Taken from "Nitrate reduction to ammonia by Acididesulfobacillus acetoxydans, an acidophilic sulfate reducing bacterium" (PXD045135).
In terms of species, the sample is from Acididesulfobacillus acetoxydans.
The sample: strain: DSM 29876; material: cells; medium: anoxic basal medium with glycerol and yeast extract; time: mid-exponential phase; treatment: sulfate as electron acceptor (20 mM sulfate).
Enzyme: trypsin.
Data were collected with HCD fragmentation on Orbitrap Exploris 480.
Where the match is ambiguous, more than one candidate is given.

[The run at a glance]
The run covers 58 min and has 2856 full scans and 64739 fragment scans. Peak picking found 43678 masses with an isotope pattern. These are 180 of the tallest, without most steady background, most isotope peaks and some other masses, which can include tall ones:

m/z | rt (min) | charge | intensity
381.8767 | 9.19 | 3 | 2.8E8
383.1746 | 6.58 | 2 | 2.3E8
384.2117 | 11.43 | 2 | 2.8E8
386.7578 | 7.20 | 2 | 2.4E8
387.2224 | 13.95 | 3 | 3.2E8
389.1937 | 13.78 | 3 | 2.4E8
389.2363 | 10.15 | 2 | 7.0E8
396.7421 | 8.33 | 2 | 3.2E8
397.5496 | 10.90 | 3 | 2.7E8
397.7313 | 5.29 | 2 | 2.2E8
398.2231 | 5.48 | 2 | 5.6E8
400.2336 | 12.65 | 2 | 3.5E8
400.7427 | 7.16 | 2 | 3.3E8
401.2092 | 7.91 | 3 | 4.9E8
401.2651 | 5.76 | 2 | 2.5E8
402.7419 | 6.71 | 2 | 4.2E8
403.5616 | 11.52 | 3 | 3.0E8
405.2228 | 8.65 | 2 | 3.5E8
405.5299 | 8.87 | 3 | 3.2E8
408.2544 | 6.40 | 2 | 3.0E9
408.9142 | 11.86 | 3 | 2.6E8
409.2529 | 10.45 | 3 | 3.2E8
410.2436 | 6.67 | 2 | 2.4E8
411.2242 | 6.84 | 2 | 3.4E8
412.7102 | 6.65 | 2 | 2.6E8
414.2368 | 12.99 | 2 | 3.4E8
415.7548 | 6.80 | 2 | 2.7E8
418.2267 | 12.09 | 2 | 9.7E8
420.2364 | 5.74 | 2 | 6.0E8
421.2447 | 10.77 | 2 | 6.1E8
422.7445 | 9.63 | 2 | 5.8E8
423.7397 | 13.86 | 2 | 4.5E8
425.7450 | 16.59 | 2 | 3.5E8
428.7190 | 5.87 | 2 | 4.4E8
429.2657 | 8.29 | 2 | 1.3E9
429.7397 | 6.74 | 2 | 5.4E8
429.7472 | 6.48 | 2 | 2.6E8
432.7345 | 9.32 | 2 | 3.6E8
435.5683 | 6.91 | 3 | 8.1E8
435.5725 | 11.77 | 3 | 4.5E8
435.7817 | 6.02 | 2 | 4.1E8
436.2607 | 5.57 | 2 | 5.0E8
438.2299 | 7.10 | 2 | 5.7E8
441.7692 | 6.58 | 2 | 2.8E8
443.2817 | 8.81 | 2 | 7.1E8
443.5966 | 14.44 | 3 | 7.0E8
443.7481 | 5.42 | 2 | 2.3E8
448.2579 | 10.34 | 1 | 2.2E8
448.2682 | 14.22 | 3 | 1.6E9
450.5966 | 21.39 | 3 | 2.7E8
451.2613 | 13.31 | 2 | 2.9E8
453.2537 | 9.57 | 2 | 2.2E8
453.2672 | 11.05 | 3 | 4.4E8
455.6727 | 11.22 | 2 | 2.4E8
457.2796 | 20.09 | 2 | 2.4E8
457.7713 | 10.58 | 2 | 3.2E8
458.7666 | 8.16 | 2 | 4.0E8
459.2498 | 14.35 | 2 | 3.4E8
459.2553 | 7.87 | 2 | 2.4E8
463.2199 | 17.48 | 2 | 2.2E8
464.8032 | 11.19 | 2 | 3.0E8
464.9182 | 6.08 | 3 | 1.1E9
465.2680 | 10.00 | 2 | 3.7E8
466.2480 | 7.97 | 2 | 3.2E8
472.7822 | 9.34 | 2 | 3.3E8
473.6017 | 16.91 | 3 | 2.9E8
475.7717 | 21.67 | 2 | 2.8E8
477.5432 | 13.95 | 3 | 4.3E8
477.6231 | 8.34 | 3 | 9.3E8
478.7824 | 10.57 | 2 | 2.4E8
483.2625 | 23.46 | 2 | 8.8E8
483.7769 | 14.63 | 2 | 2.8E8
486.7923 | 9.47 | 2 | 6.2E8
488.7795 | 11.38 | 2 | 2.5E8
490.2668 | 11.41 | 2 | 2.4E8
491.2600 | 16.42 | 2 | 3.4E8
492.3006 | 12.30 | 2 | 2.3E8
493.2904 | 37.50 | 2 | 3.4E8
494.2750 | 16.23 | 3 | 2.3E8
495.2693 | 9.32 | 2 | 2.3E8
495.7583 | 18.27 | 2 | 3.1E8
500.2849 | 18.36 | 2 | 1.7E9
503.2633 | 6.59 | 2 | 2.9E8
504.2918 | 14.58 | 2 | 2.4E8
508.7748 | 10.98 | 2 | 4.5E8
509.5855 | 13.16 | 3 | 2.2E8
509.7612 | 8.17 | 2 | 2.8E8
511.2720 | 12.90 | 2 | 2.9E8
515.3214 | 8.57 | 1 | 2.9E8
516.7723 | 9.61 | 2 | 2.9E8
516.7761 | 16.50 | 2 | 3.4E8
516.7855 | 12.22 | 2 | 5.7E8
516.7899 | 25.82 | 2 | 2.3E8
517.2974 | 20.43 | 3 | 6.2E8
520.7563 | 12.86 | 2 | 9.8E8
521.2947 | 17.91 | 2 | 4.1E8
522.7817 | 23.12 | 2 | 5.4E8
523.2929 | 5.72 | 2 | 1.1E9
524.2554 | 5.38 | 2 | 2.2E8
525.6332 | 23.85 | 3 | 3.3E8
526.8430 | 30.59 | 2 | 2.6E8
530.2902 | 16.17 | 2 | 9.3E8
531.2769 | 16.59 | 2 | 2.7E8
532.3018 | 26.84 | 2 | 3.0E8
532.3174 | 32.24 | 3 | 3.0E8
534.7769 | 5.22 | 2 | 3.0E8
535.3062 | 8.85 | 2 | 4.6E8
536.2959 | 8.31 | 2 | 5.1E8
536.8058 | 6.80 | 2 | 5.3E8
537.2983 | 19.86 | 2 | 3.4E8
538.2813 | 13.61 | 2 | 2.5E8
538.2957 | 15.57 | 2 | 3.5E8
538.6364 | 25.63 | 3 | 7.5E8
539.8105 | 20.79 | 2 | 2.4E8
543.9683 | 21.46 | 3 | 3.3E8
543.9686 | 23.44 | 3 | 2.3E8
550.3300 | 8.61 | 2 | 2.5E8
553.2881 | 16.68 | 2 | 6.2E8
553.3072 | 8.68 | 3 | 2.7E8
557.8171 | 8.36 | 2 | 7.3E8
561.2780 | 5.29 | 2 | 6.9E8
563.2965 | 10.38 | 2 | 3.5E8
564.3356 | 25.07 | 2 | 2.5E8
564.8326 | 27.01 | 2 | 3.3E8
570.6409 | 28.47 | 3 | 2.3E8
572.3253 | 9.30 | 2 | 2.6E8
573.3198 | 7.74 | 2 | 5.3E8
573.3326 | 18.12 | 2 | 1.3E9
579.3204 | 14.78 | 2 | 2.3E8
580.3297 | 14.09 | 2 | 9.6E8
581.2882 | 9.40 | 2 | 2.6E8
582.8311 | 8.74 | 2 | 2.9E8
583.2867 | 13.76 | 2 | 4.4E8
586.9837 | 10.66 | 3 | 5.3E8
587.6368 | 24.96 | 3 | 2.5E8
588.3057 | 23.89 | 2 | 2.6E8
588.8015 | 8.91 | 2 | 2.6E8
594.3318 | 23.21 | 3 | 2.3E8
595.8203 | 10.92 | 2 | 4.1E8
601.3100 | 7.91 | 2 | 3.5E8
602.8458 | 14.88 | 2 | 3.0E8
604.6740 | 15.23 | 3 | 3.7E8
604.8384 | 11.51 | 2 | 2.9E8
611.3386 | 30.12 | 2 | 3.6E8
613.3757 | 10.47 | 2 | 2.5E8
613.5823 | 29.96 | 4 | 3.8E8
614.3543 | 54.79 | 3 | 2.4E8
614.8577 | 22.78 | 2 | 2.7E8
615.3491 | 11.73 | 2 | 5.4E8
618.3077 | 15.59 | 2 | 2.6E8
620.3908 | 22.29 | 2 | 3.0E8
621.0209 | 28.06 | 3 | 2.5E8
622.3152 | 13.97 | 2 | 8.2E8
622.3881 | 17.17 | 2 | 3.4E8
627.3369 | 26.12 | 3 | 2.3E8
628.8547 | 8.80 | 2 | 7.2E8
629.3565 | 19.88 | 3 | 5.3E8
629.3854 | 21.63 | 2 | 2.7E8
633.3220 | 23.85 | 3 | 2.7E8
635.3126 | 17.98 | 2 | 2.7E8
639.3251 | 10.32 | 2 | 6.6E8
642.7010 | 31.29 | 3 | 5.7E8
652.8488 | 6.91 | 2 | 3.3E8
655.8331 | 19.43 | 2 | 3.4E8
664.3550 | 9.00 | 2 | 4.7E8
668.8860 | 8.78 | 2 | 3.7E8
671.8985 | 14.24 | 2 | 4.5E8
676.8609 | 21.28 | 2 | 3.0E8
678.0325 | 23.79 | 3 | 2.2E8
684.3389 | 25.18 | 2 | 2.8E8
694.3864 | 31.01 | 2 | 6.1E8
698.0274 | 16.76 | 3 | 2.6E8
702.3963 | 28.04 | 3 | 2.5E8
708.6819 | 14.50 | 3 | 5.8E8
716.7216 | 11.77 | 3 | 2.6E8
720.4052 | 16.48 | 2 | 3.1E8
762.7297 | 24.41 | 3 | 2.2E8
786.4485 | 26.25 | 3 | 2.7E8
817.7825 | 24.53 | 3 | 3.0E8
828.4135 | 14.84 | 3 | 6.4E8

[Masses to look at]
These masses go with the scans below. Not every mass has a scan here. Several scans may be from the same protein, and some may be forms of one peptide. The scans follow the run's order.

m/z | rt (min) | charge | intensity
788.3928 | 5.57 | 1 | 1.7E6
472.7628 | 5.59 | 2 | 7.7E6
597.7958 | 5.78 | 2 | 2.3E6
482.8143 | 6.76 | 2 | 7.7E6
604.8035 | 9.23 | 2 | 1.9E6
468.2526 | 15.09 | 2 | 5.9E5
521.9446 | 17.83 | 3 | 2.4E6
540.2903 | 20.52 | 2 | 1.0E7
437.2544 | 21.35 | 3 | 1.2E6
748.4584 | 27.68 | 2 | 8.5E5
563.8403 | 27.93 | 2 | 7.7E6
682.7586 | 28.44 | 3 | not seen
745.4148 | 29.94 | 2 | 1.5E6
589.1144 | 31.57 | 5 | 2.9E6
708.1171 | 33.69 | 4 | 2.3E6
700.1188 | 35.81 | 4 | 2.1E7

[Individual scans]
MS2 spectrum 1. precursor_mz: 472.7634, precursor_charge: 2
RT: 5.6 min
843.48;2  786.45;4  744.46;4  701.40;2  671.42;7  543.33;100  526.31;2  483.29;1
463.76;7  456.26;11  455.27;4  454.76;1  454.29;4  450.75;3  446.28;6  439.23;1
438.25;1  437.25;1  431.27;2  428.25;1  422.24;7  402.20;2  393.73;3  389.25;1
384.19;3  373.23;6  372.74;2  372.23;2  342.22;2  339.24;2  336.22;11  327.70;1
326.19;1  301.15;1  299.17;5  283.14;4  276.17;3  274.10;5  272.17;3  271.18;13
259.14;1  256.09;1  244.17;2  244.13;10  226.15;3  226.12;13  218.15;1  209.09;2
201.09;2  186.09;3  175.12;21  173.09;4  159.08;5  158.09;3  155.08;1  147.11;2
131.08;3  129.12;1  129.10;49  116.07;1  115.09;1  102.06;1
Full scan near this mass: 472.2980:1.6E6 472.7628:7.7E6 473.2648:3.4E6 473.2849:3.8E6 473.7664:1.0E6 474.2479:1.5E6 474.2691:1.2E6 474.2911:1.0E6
Possible sequences:
- TGDKPGITR (almost certain)
Fragment ions:
543.33,y5
175.12,y1
336.22,y6²⁺
244.13,int DK
671.42,y6
463.76,prec-H2O²⁺
422.24,y8²⁺
446.28,y4
274.10,b3
159.08,b2
786.45,y7
384.19,b4-H2O
158.09,y1-NH3
272.17,y5²⁺
393.73,y7²⁺
226.15,int KP
131.08,a2
276.17,y2
843.48,y8
372.23,y3-NH3
402.20,b4
327.70,y6-NH3²⁺
155.08,int PG
256.09,b3-H2O
259.14,y2-NH3
389.25,y3
301.15,int GDK

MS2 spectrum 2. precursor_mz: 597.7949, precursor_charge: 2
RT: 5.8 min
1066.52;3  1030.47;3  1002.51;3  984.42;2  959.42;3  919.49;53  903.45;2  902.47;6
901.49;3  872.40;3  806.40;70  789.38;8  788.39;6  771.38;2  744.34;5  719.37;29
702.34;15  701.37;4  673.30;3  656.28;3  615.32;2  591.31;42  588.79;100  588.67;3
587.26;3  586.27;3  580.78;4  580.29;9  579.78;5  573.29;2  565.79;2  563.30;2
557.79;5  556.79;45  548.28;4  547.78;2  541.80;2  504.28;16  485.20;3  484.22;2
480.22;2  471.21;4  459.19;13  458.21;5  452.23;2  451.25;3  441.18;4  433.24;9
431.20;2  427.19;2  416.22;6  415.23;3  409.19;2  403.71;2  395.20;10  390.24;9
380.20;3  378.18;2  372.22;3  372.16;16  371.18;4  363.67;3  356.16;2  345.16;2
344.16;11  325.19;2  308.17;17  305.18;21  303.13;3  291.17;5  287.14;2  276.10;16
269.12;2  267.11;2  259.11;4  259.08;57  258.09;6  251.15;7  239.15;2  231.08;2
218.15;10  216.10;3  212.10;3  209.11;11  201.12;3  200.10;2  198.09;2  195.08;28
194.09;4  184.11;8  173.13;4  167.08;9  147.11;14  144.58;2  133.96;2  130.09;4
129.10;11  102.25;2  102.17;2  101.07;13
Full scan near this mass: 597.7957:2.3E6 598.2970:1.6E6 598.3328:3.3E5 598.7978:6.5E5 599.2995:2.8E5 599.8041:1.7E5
Possible sequences:
- QM(+15.99)LSQSAQSAK (almost certain)
Fragment ions:
588.79,prec-H2O²⁺
806.40,y8
259.08,b2-NH3
919.49,y9
591.31,y6
719.37,y7
305.18,y3
276.10,b2
504.28,y5
372.16,b3-NH3
702.34,y7-NH3
147.11,y1
459.19,b4-NH3
101.07,a1
129.10,y1-H2O
218.15,y2
433.24,y4
789.38,y8-NH3
902.47,y9-NH3
416.22,y4-NH3
788.39,y8-H2O
258.09,b2-H2O
744.34,b7-H2O
458.21,b4-H2O
130.09,y1-NH3
701.37,y7-H2O
1030.47,b10-H2O
1066.52,y10
216.10,int SQ
451.25,y9-H2O²⁺
673.30,b6-H2O
415.23,y4-H2O
303.13,int SQS
212.10,b2-CH4SO
201.12,y2-NH3
586.27,b5-H2O
872.40,b8-H2O
287.14,int QSA
269.12,int QSA-H2O
198.09,int SQ-H2O
403.71,y8²⁺
200.10,int AQ

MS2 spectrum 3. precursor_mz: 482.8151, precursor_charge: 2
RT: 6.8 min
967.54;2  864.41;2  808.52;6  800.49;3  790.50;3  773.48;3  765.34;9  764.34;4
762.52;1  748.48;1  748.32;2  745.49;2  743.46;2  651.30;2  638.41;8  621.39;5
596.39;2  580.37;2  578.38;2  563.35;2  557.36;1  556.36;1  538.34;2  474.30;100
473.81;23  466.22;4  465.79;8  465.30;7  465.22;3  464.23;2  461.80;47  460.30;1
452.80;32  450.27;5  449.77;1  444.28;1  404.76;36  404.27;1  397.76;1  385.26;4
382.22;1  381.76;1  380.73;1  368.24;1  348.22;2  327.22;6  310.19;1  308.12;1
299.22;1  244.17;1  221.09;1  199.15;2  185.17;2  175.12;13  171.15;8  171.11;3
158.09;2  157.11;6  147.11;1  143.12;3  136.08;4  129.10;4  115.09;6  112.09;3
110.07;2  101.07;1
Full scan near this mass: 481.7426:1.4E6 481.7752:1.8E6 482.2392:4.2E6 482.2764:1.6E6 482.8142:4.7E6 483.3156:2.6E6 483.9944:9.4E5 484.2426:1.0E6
Possible sequences:
- GLRPRPIR (less likely)
Fragment ions:
474.30,prec-NH3²⁺
473.81,prec-H2O²⁺
175.12,y1
638.41,y5
327.22,b3
157.11,y1-H2O
621.39,y5-NH3
385.26,y3
143.12,a2
773.48,b7-NH3
112.09,immonium R-NH3
171.11,b2
790.50,b7
580.37,b5
563.35,b5-NH3
158.09,y1-NH3
299.22,a3
397.76,y6²⁺
310.19,b3-NH3

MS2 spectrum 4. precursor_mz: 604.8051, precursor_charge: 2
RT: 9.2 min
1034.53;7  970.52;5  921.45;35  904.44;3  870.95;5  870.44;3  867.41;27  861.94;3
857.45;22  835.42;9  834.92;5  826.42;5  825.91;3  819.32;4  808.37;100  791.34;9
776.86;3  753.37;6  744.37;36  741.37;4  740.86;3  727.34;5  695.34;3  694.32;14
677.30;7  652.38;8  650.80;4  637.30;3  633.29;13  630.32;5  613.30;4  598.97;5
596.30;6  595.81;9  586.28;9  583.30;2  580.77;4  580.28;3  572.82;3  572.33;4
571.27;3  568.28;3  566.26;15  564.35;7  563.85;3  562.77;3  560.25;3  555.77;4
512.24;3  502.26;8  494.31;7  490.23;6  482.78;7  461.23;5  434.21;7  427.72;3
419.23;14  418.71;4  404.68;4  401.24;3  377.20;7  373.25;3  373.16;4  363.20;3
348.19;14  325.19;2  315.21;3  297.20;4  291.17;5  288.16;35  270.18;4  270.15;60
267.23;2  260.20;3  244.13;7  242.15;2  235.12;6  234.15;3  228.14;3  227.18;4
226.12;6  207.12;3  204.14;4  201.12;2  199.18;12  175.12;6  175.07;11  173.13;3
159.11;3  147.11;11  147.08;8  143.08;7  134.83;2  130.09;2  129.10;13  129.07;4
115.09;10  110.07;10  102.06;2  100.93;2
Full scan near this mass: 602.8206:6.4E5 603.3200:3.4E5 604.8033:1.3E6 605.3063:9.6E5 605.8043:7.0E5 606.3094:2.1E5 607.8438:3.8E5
Possible sequences:
- SSLINQM(+15.99)AGGSK (almost certain)
Fragment ions:
808.37,y8
270.15,b3-H2O
744.37,y8-CH4SO
921.45,y9
288.16,b3
857.45,y9-CH4SO
566.26,y6
348.19,y4
694.32,y7
419.23,y5
129.10,y1-H2O
199.18,int LI-CO
147.11,y1
175.07,b2
791.34,y8-NH3
502.26,y6-CH4SO
147.08,a2
1034.53,y10
677.30,y7-NH3
291.17,y3
461.23,y9²⁺
630.32,y7-CH4SO
227.18,int LI
404.68,y8²⁺
129.07,int AG
373.25,a4
228.14,int IN
173.13,int SL-CO
401.24,b4
234.15,y2
201.12,int SL
130.09,y1-NH3

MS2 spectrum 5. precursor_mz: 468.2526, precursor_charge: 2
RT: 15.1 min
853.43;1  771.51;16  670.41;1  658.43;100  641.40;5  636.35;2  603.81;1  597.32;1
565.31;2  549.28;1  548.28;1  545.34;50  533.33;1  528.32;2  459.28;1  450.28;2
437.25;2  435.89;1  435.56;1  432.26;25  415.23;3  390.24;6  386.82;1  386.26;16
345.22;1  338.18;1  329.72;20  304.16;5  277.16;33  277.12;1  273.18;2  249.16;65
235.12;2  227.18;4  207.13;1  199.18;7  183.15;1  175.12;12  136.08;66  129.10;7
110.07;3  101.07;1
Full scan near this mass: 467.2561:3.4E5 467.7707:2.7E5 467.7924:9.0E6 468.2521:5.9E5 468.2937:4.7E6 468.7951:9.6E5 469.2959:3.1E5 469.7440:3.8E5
Possible sequences:
- EGLAQVYR (almost certain)
Fragment ions:
136.08,immonium Y
175.12,y1
636.35,y5
565.31,y4
437.25,y3
101.07,immonium Q
338.18,y2
548.28,y4-NH3

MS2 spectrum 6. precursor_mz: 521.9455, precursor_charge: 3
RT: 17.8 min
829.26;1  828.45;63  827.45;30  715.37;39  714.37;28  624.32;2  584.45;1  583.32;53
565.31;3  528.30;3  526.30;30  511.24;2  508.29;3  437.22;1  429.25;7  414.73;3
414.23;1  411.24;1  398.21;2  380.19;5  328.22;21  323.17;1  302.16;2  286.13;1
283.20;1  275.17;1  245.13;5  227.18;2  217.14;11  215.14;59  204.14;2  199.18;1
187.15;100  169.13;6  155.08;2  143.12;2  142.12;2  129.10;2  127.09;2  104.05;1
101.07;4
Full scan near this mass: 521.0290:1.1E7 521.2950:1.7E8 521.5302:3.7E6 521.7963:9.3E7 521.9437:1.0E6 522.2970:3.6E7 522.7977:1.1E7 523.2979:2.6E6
Possible sequences:
- SINRENIDFLTNK (about even)
Fragment ions:
827.45,b7
714.37,b6
129.10,y1-H2O
414.23,b7²⁺
Looks chimeric with: TILMGPPGAGK (2+, m/z 521.29): y2 204.14, b2 215.14, y3 275.17, b3 328.22, y5 429.25, y6 526.30, y7 583.32

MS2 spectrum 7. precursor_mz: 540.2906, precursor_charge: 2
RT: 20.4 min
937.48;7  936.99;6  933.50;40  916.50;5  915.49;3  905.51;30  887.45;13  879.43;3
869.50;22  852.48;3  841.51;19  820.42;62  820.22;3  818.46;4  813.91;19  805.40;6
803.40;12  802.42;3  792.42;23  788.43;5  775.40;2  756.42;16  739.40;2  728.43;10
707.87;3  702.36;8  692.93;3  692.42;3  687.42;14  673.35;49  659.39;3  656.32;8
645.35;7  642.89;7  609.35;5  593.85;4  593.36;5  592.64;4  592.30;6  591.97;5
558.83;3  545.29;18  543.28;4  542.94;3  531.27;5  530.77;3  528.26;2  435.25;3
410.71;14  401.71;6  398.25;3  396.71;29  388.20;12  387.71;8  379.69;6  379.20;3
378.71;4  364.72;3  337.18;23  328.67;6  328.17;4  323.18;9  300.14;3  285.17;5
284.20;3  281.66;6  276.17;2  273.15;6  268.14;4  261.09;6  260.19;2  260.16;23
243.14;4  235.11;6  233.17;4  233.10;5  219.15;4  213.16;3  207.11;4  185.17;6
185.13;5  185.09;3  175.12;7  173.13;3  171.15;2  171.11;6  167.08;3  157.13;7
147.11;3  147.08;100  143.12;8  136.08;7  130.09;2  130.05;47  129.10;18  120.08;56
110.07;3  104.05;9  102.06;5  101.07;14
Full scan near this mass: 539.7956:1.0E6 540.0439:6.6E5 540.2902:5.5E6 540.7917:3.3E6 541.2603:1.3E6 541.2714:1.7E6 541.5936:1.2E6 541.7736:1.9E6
Possible sequences:
- QRLM(+15.99)QFLQ (almost certain)
Fragment ions:
147.08,y1
820.42,b6
120.08,immonium F
673.35,b5
130.05,y1-NH3
933.50,b7
905.51,a7
260.16,y2
337.18,b5²⁺
792.42,a6
869.50,b7-CH4SO
545.29,b4
756.42,b6-CH4SO
101.07,a1
410.71,b6²⁺
803.40,b6-NH3
104.05,immonium M
656.32,b5-NH3
645.35,a5
401.71,b6-H2O²⁺
328.67,b5-NH3²⁺
273.15,b4²⁺
609.35,b5-CH4SO
285.17,b2
328.17,b5-H2O²⁺
268.14,b2-NH3
243.14,y2-NH3
398.25,b3
915.49,b7-H2O
528.26,b4-NH3

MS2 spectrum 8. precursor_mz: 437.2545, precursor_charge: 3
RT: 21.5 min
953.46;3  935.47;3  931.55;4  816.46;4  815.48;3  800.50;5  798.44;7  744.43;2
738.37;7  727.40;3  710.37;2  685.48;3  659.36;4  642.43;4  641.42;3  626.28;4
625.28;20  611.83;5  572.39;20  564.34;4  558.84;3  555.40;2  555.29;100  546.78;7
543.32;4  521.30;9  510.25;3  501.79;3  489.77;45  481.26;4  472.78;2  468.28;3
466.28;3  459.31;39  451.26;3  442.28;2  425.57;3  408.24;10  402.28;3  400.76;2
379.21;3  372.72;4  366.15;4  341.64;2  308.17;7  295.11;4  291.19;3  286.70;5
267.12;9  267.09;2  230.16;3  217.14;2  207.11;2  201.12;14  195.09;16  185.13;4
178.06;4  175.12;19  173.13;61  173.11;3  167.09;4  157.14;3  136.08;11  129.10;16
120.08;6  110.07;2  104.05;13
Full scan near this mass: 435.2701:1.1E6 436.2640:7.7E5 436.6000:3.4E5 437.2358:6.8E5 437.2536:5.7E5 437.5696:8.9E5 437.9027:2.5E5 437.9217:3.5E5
Possible sequences:
- GHLAMDILGVKR (almost certain)
Fragment ions:
459.31,y4
625.28,b6
572.39,y5
175.12,y1
195.09,b2
104.05,immonium M
738.37,b7
308.17,b3
286.70,y5²⁺
800.50,y7
167.09,a2
931.55,y8
501.79,y9²⁺
379.21,b4
685.48,y6
466.28,y8²⁺
510.25,b5
230.16,y4²⁺
402.28,y3
110.07,immonium H
710.37,a7
400.76,y7²⁺
442.28,y4-NH3

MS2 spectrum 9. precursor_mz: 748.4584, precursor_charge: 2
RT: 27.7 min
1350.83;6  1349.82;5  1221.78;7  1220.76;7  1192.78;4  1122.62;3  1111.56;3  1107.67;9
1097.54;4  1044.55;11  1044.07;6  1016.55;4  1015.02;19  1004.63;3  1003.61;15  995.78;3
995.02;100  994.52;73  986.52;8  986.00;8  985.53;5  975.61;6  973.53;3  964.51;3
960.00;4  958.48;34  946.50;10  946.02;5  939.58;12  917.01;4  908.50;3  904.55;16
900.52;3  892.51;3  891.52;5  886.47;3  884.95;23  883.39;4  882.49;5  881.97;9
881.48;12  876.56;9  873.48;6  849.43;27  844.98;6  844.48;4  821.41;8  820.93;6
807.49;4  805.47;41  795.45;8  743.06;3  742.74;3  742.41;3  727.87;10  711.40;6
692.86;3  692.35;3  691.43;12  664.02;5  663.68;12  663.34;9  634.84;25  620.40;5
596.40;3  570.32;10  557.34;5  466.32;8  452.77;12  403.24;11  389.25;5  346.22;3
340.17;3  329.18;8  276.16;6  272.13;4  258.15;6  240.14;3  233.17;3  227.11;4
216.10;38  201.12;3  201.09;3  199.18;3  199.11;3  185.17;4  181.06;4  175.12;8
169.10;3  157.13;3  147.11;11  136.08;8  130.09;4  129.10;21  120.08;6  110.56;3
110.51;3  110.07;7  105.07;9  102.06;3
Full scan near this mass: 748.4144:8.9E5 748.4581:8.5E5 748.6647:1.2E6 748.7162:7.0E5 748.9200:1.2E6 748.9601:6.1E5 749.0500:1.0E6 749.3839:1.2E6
Possible sequences:
- IVNIRPVFPALEK (highly likely)
Fragment ions:
129.10,y1-H2O
939.58,b8
147.11,y1
1107.67,b10
1220.76,b11
276.16,y2
258.15,y2-H2O
120.08,immonium F
1350.83,b12+i
557.34,y5
882.49,y8-H2O
1349.82,b12
389.25,y3
185.17,a2
130.09,y1-NH3
596.40,b5
102.06,immonium E
900.52,y8
Looks chimeric with: RPVLPGANVVPEGDELKRGDFLLGQGTR (4+, m/z 748.41): y1 175.12, b4 466.32, b7 691.43, b8 805.47, b9 904.55, b10 1003.61

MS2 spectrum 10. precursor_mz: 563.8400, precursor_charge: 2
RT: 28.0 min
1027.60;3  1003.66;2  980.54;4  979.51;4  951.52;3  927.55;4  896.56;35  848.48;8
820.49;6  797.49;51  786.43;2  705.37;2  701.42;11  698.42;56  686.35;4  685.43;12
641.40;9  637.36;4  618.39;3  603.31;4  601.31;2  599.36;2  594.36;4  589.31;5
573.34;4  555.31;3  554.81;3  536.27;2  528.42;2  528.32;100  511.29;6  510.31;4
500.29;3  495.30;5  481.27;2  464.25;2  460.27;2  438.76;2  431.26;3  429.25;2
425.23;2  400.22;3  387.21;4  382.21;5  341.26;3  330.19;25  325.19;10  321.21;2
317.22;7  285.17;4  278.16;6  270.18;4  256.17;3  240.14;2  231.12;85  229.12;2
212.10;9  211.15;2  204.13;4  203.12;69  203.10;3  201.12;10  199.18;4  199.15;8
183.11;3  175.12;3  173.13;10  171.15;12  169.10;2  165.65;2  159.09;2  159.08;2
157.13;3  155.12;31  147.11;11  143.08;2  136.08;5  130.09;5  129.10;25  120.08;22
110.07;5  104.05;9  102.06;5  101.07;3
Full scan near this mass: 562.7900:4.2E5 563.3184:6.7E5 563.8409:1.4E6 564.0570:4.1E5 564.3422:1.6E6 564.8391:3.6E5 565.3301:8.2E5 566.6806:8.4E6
Possible sequences:
- VMVVGIPNIGK (almost certain)
Fragment ions:
528.32,y5
231.12,b2
203.12,a2
698.42,y7
797.49,y8
896.56,y9
129.10,y1-H2O
330.19,b3
171.15,int VV-CO
147.11,y1
325.19,int IPN
104.05,immonium M
212.10,int PN
641.40,y6
199.15,int VV
317.22,y3
511.29,y5-NH3
130.09,y1-NH3
387.21,int MVVG
204.13,y2
270.18,int VGI
431.26,y4
256.17,int VVG
1027.60,y10
599.36,b6
429.25,b4
321.21,y6²⁺

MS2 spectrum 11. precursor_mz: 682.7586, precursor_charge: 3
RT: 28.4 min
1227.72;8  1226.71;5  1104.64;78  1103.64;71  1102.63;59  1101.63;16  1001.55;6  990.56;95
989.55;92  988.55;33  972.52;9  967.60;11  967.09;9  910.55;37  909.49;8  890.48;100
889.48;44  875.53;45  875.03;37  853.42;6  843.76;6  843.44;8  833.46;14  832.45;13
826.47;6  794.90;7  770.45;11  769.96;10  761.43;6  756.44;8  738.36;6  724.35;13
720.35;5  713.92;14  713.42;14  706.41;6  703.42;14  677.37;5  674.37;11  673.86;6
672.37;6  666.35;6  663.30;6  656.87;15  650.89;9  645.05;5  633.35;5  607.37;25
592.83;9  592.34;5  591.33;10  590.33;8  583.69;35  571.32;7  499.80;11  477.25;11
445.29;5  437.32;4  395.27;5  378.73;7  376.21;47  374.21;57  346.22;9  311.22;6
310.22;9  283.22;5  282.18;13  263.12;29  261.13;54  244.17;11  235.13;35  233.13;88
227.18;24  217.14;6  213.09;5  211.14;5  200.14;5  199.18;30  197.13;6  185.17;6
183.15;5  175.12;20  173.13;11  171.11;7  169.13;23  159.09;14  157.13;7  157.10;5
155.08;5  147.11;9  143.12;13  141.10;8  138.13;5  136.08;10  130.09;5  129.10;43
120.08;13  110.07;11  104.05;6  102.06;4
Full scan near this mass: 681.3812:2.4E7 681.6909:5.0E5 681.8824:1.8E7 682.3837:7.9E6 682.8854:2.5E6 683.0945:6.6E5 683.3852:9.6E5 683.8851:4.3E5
Possible sequences:
- IIAPLLLKADLEPQTVRR (highly likely)
Fragment ions:
875.53,y15²⁺+i
875.03,y15²⁺
910.55,y16²⁺
583.69,y15³⁺
199.18,a2
607.37,y16³⁺
227.18,b2
175.12,y1
656.87,y11²⁺
713.92,y12²⁺+i
713.42,y12²⁺
499.80,y8²⁺
769.96,y13²⁺
592.83,y10²⁺
967.09,y17²⁺
378.73,y6²⁺
395.27,b4
102.06,immonium E

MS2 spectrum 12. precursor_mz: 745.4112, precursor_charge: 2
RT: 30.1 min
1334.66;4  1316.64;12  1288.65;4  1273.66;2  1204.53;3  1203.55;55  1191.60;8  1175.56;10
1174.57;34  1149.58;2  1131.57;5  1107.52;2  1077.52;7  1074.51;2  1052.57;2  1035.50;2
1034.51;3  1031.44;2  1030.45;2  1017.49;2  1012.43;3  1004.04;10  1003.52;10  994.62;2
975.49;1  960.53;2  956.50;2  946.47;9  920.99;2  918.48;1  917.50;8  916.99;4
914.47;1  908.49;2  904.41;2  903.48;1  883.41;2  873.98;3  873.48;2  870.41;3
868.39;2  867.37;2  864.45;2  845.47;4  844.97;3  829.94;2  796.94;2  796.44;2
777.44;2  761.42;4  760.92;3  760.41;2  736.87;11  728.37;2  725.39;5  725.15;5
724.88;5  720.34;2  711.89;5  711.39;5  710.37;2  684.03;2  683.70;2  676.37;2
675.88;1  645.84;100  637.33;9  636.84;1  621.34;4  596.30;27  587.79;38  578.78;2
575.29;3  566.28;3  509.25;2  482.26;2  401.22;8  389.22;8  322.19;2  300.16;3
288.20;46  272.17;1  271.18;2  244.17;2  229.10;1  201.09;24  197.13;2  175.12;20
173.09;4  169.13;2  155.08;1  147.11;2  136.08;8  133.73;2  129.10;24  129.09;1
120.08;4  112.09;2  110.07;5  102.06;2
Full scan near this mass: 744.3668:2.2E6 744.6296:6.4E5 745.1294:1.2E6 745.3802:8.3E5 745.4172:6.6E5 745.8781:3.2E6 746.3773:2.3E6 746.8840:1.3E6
Possible sequences: unknown

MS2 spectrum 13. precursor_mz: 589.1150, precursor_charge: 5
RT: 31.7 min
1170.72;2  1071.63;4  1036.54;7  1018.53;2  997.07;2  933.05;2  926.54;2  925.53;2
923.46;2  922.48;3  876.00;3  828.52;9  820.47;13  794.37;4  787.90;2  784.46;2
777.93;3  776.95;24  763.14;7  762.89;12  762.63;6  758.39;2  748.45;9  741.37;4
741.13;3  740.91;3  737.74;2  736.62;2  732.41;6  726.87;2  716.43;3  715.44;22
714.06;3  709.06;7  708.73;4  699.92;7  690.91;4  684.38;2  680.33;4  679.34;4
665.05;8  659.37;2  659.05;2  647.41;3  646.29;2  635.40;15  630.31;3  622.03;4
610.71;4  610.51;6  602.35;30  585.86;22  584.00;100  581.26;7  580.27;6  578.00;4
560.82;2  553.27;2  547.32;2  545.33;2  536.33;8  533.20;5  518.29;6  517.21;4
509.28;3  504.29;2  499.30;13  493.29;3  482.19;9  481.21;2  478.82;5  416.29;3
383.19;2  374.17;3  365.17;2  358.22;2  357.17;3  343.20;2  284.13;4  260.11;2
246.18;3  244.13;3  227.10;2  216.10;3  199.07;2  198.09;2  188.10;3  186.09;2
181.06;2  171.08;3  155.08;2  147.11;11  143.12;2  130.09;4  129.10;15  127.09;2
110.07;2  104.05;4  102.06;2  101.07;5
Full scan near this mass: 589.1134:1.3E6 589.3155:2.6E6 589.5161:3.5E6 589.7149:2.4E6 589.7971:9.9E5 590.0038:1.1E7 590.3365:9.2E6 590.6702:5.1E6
Possible sequences:
- M(+15.99)QEQITAMELQNLREAIAAHTLSAKK (more likely than not)
- MQEQITAM(+15.99)ELQNLREAIAAHTLSAKK (less likely)
Fragment ions, assuming the first:
129.10,y1-H2O
147.11,y1
665.05,y18³⁺
709.06,y19³⁺+i
732.41,y20³⁺
101.07,immonium Q
533.20,b4
104.05,immonium M
622.03,y17³⁺
708.73,y19³⁺
130.09,y1-NH3
876.00,y16²⁺
647.41,y6
997.07,y18²⁺
547.32,y11-NH3²⁺
110.07,immonium H
784.46,y7
102.06,immonium E
646.29,b5
926.54,y9
Looks chimeric with: QSGPEVVDKLLGEGLVK (3+, m/z 590.00): b2 216.10, y2 246.18, y4 416.29, y5 545.33, y6 602.35, y7 715.44, y8 828.52

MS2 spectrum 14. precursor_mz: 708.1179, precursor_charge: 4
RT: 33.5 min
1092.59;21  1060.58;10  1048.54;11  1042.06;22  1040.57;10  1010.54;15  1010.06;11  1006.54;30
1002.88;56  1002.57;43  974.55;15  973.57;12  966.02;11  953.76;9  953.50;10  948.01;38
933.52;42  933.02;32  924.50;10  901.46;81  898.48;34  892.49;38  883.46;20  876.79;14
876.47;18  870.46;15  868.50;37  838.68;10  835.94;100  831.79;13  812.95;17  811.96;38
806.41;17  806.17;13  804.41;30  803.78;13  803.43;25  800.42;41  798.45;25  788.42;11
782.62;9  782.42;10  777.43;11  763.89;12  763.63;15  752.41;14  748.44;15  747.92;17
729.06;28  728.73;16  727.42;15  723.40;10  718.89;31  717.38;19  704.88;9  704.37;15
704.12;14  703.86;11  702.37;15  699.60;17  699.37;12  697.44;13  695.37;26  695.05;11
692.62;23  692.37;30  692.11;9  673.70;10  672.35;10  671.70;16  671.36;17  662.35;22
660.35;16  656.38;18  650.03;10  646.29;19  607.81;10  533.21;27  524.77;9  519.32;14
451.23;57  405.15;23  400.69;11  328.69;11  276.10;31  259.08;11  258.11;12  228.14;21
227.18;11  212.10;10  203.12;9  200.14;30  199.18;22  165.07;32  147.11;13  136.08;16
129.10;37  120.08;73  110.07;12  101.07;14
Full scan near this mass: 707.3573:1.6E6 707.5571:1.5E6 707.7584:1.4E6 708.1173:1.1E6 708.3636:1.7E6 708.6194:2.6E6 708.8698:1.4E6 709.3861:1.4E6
Possible sequences:
- M(+15.99)QEQITAM(+15.99)ELQNLREAIAAHTLSAK (almost certain)
Fragment ions:
933.52,y17²⁺+i
811.96,y15²⁺
129.10,y1-H2O
868.50,y16²⁺
933.02,y17²⁺
276.10,b2
200.14,y2-H2O
692.37,prec-CH4SO⁴⁺+i
1006.54,y18²⁺
729.06,y20³⁺+i
533.21,b4
798.45,y8
803.43,y15-NH3²⁺
405.15,b3
692.62,prec-CH4SO⁴⁺+2i
1042.06,y19²⁺
1092.59,y20²⁺
646.29,b5
656.38,y6
671.36,y18³⁺
747.92,y14²⁺
728.73,y20³⁺
704.37,prec-NH3⁴⁺+2i
727.42,y7
101.07,immonium Q
704.12,prec-NH3⁴⁺+i
519.32,y5
147.11,y1
110.07,immonium H
703.86,prec-NH3⁴⁺
695.05,y19³⁺
259.08,b2-NH3
1010.06,y19-CH4SO²⁺
328.69,y6²⁺
212.10,b2-CH4SO
1060.58,y20-CH4SO²⁺
924.50,y17-NH3²⁺
692.11,prec-CH4SO⁴⁺

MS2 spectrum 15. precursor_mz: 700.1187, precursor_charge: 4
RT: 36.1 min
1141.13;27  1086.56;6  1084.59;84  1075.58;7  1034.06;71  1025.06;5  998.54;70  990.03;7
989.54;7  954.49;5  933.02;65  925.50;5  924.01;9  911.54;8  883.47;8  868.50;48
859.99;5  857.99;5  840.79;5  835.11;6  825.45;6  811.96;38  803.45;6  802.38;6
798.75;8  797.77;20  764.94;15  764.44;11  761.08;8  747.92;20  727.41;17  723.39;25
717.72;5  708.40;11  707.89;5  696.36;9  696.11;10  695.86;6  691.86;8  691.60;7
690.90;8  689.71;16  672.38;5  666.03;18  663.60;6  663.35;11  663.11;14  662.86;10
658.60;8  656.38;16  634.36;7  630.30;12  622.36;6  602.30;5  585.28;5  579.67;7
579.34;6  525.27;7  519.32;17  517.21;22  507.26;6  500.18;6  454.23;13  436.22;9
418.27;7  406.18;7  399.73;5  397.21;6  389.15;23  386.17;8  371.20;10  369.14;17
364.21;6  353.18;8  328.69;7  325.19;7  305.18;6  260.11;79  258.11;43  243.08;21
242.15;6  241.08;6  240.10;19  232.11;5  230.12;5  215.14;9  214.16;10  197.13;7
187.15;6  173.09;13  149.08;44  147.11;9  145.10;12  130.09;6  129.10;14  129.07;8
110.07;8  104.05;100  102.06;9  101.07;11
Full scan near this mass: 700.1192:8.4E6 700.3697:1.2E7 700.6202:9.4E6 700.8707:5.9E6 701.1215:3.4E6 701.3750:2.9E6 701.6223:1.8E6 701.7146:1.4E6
Compared with scan 14, this peptide measures about 32.00 Da lighter. The peaks in common include scan 14's y5, y6, y6²⁺, y7, y14²⁺, y15²⁺, y16²⁺ and y17²⁺.
Possible sequences:
- MQEQITAMELQNLREAIAAHTLSAK (almost certain)
Fragment ions:
104.05,immonium M
1084.59,y20²⁺
260.11,b2
1034.06,y19²⁺
998.54,y18²⁺
933.02,y17²⁺
868.50,y16²⁺
258.11,int QE
811.96,y15²⁺
1141.13,y21²⁺
723.39,y20³⁺
389.15,b3
517.21,b4
243.08,b2-NH3
747.92,y14²⁺
240.10,int QE-H2O
666.03,y18³⁺
727.41,y7
519.32,y5
656.38,y6
689.71,y19³⁺
129.10,y1-H2O
173.09,int TA
145.10,int TA-CO
630.30,b5
101.07,immonium Q
696.11,prec-NH3⁴⁺+i
371.20,int EQI
214.16,int QI-CO
102.06,immonium E
924.01,y17-H2O²⁺
147.11,y1
696.36,prec-NH3⁴⁺+2i
215.14,int IT
911.54,y9
386.17,int QEQ
110.07,immonium H
353.18,int EQI-H2O
761.08,y21³⁺
690.90,y13²⁺
418.27,y4
197.13,int IT-H2O
579.67,y16³⁺+i
634.36,y12²⁺
990.03,y18-NH3²⁺
1075.58,y20-H2O²⁺
989.54,y18-H2O²⁺
328.69,y6²⁺
305.18,y3
187.15,int IT-CO
364.21,y7²⁺
695.86,prec-NH3⁴⁺
130.09,y1-NH3
622.36,y17³⁺
803.45,y15-NH3²⁺
242.15,int QI
579.34,y16³⁺
500.18,b4-NH3
802.38,b7
399.73,y8²⁺
232.11,a2
602.30,a5
859.99,y16-NH3²⁺
230.12,int QE-CO
1025.06,y19-H2O²⁺

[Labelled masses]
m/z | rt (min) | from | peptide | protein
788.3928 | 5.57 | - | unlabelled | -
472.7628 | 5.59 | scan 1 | TGDKPGITR | Ribosome biogenesis GTPase A (A0A8S0XCP4)
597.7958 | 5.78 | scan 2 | QM(+15.99)LSQSAQSAK | Ferritin-related protein (A0A8S0XC94)
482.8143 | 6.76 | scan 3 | GLRPRPIR (only a guess) | Ribosome biogenesis GTPase A (A0A8S0XCP4), if the peptide is right
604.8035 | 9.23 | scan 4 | SSLINQM(+15.99)AGGSK | Ribosome biogenesis GTPase A (A0A8S0XCP4)
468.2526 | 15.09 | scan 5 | EGLAQVYR | sbcD
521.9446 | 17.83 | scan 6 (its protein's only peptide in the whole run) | SINRENIDFLTNK (uncertain) | Adenine deaminase (A0A8S0WFD3), if the peptide is right (rests on one peptide)
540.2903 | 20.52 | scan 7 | QRLM(+15.99)QFLQ | Ferritin-related protein (A0A8S0XC94)
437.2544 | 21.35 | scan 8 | GHLAMDILGVKR | FmdE, Molybdenum formylmethanofuran dehydrogenase operon protein (A0A8S0XBR2)
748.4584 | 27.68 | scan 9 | IVNIRPVFPALEK | sbcD
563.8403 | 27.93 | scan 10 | VMVVGIPNIGK | Ribosome biogenesis GTPase A (A0A8S0XCP4)
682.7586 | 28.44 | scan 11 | IIAPLLLKADLEPQTVRR | Succinyl-CoA synthetase, alpha subunit (A0A8S0XWC9)
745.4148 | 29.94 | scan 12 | unlabelled | -
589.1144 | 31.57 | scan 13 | M(+15.99)QEQITAMELQNLREAIAAHTLSAKK (site uncertain) | Ferritin-related protein (A0A8S0XC94)
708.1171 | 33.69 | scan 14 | M(+15.99)QEQITAM(+15.99)ELQNLREAIAAHTLSAK | Ferritin-related protein (A0A8S0XC94)
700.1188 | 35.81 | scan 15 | MQEQITAMELQNLREAIAAHTLSAK | Ferritin-related protein (A0A8S0XC94)

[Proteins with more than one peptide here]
- Scans 1, 4 and 10: 3 peptides of Ribosome biogenesis GTPase A (DEACI_0885, A0A8S0XCP4). These scans cover residues 122-144 and 147-155 of its 273 residues. Scan 3 may belong here too.
- Scans 2, 7, 13, 14 and 15: 4 peptides of Ferritin-related protein (DEACI_2869, A0A8S0XC94). These scans cover residues 1-26, 41-51 and 55-62 of its 62 residues.
- Scans 5 and 9: 2 peptides of Nuclease SbcCD subunit D (sbcD, A0A8S0WEC3). These scans cover residues 308-315 and 352-364 of its 420 residues.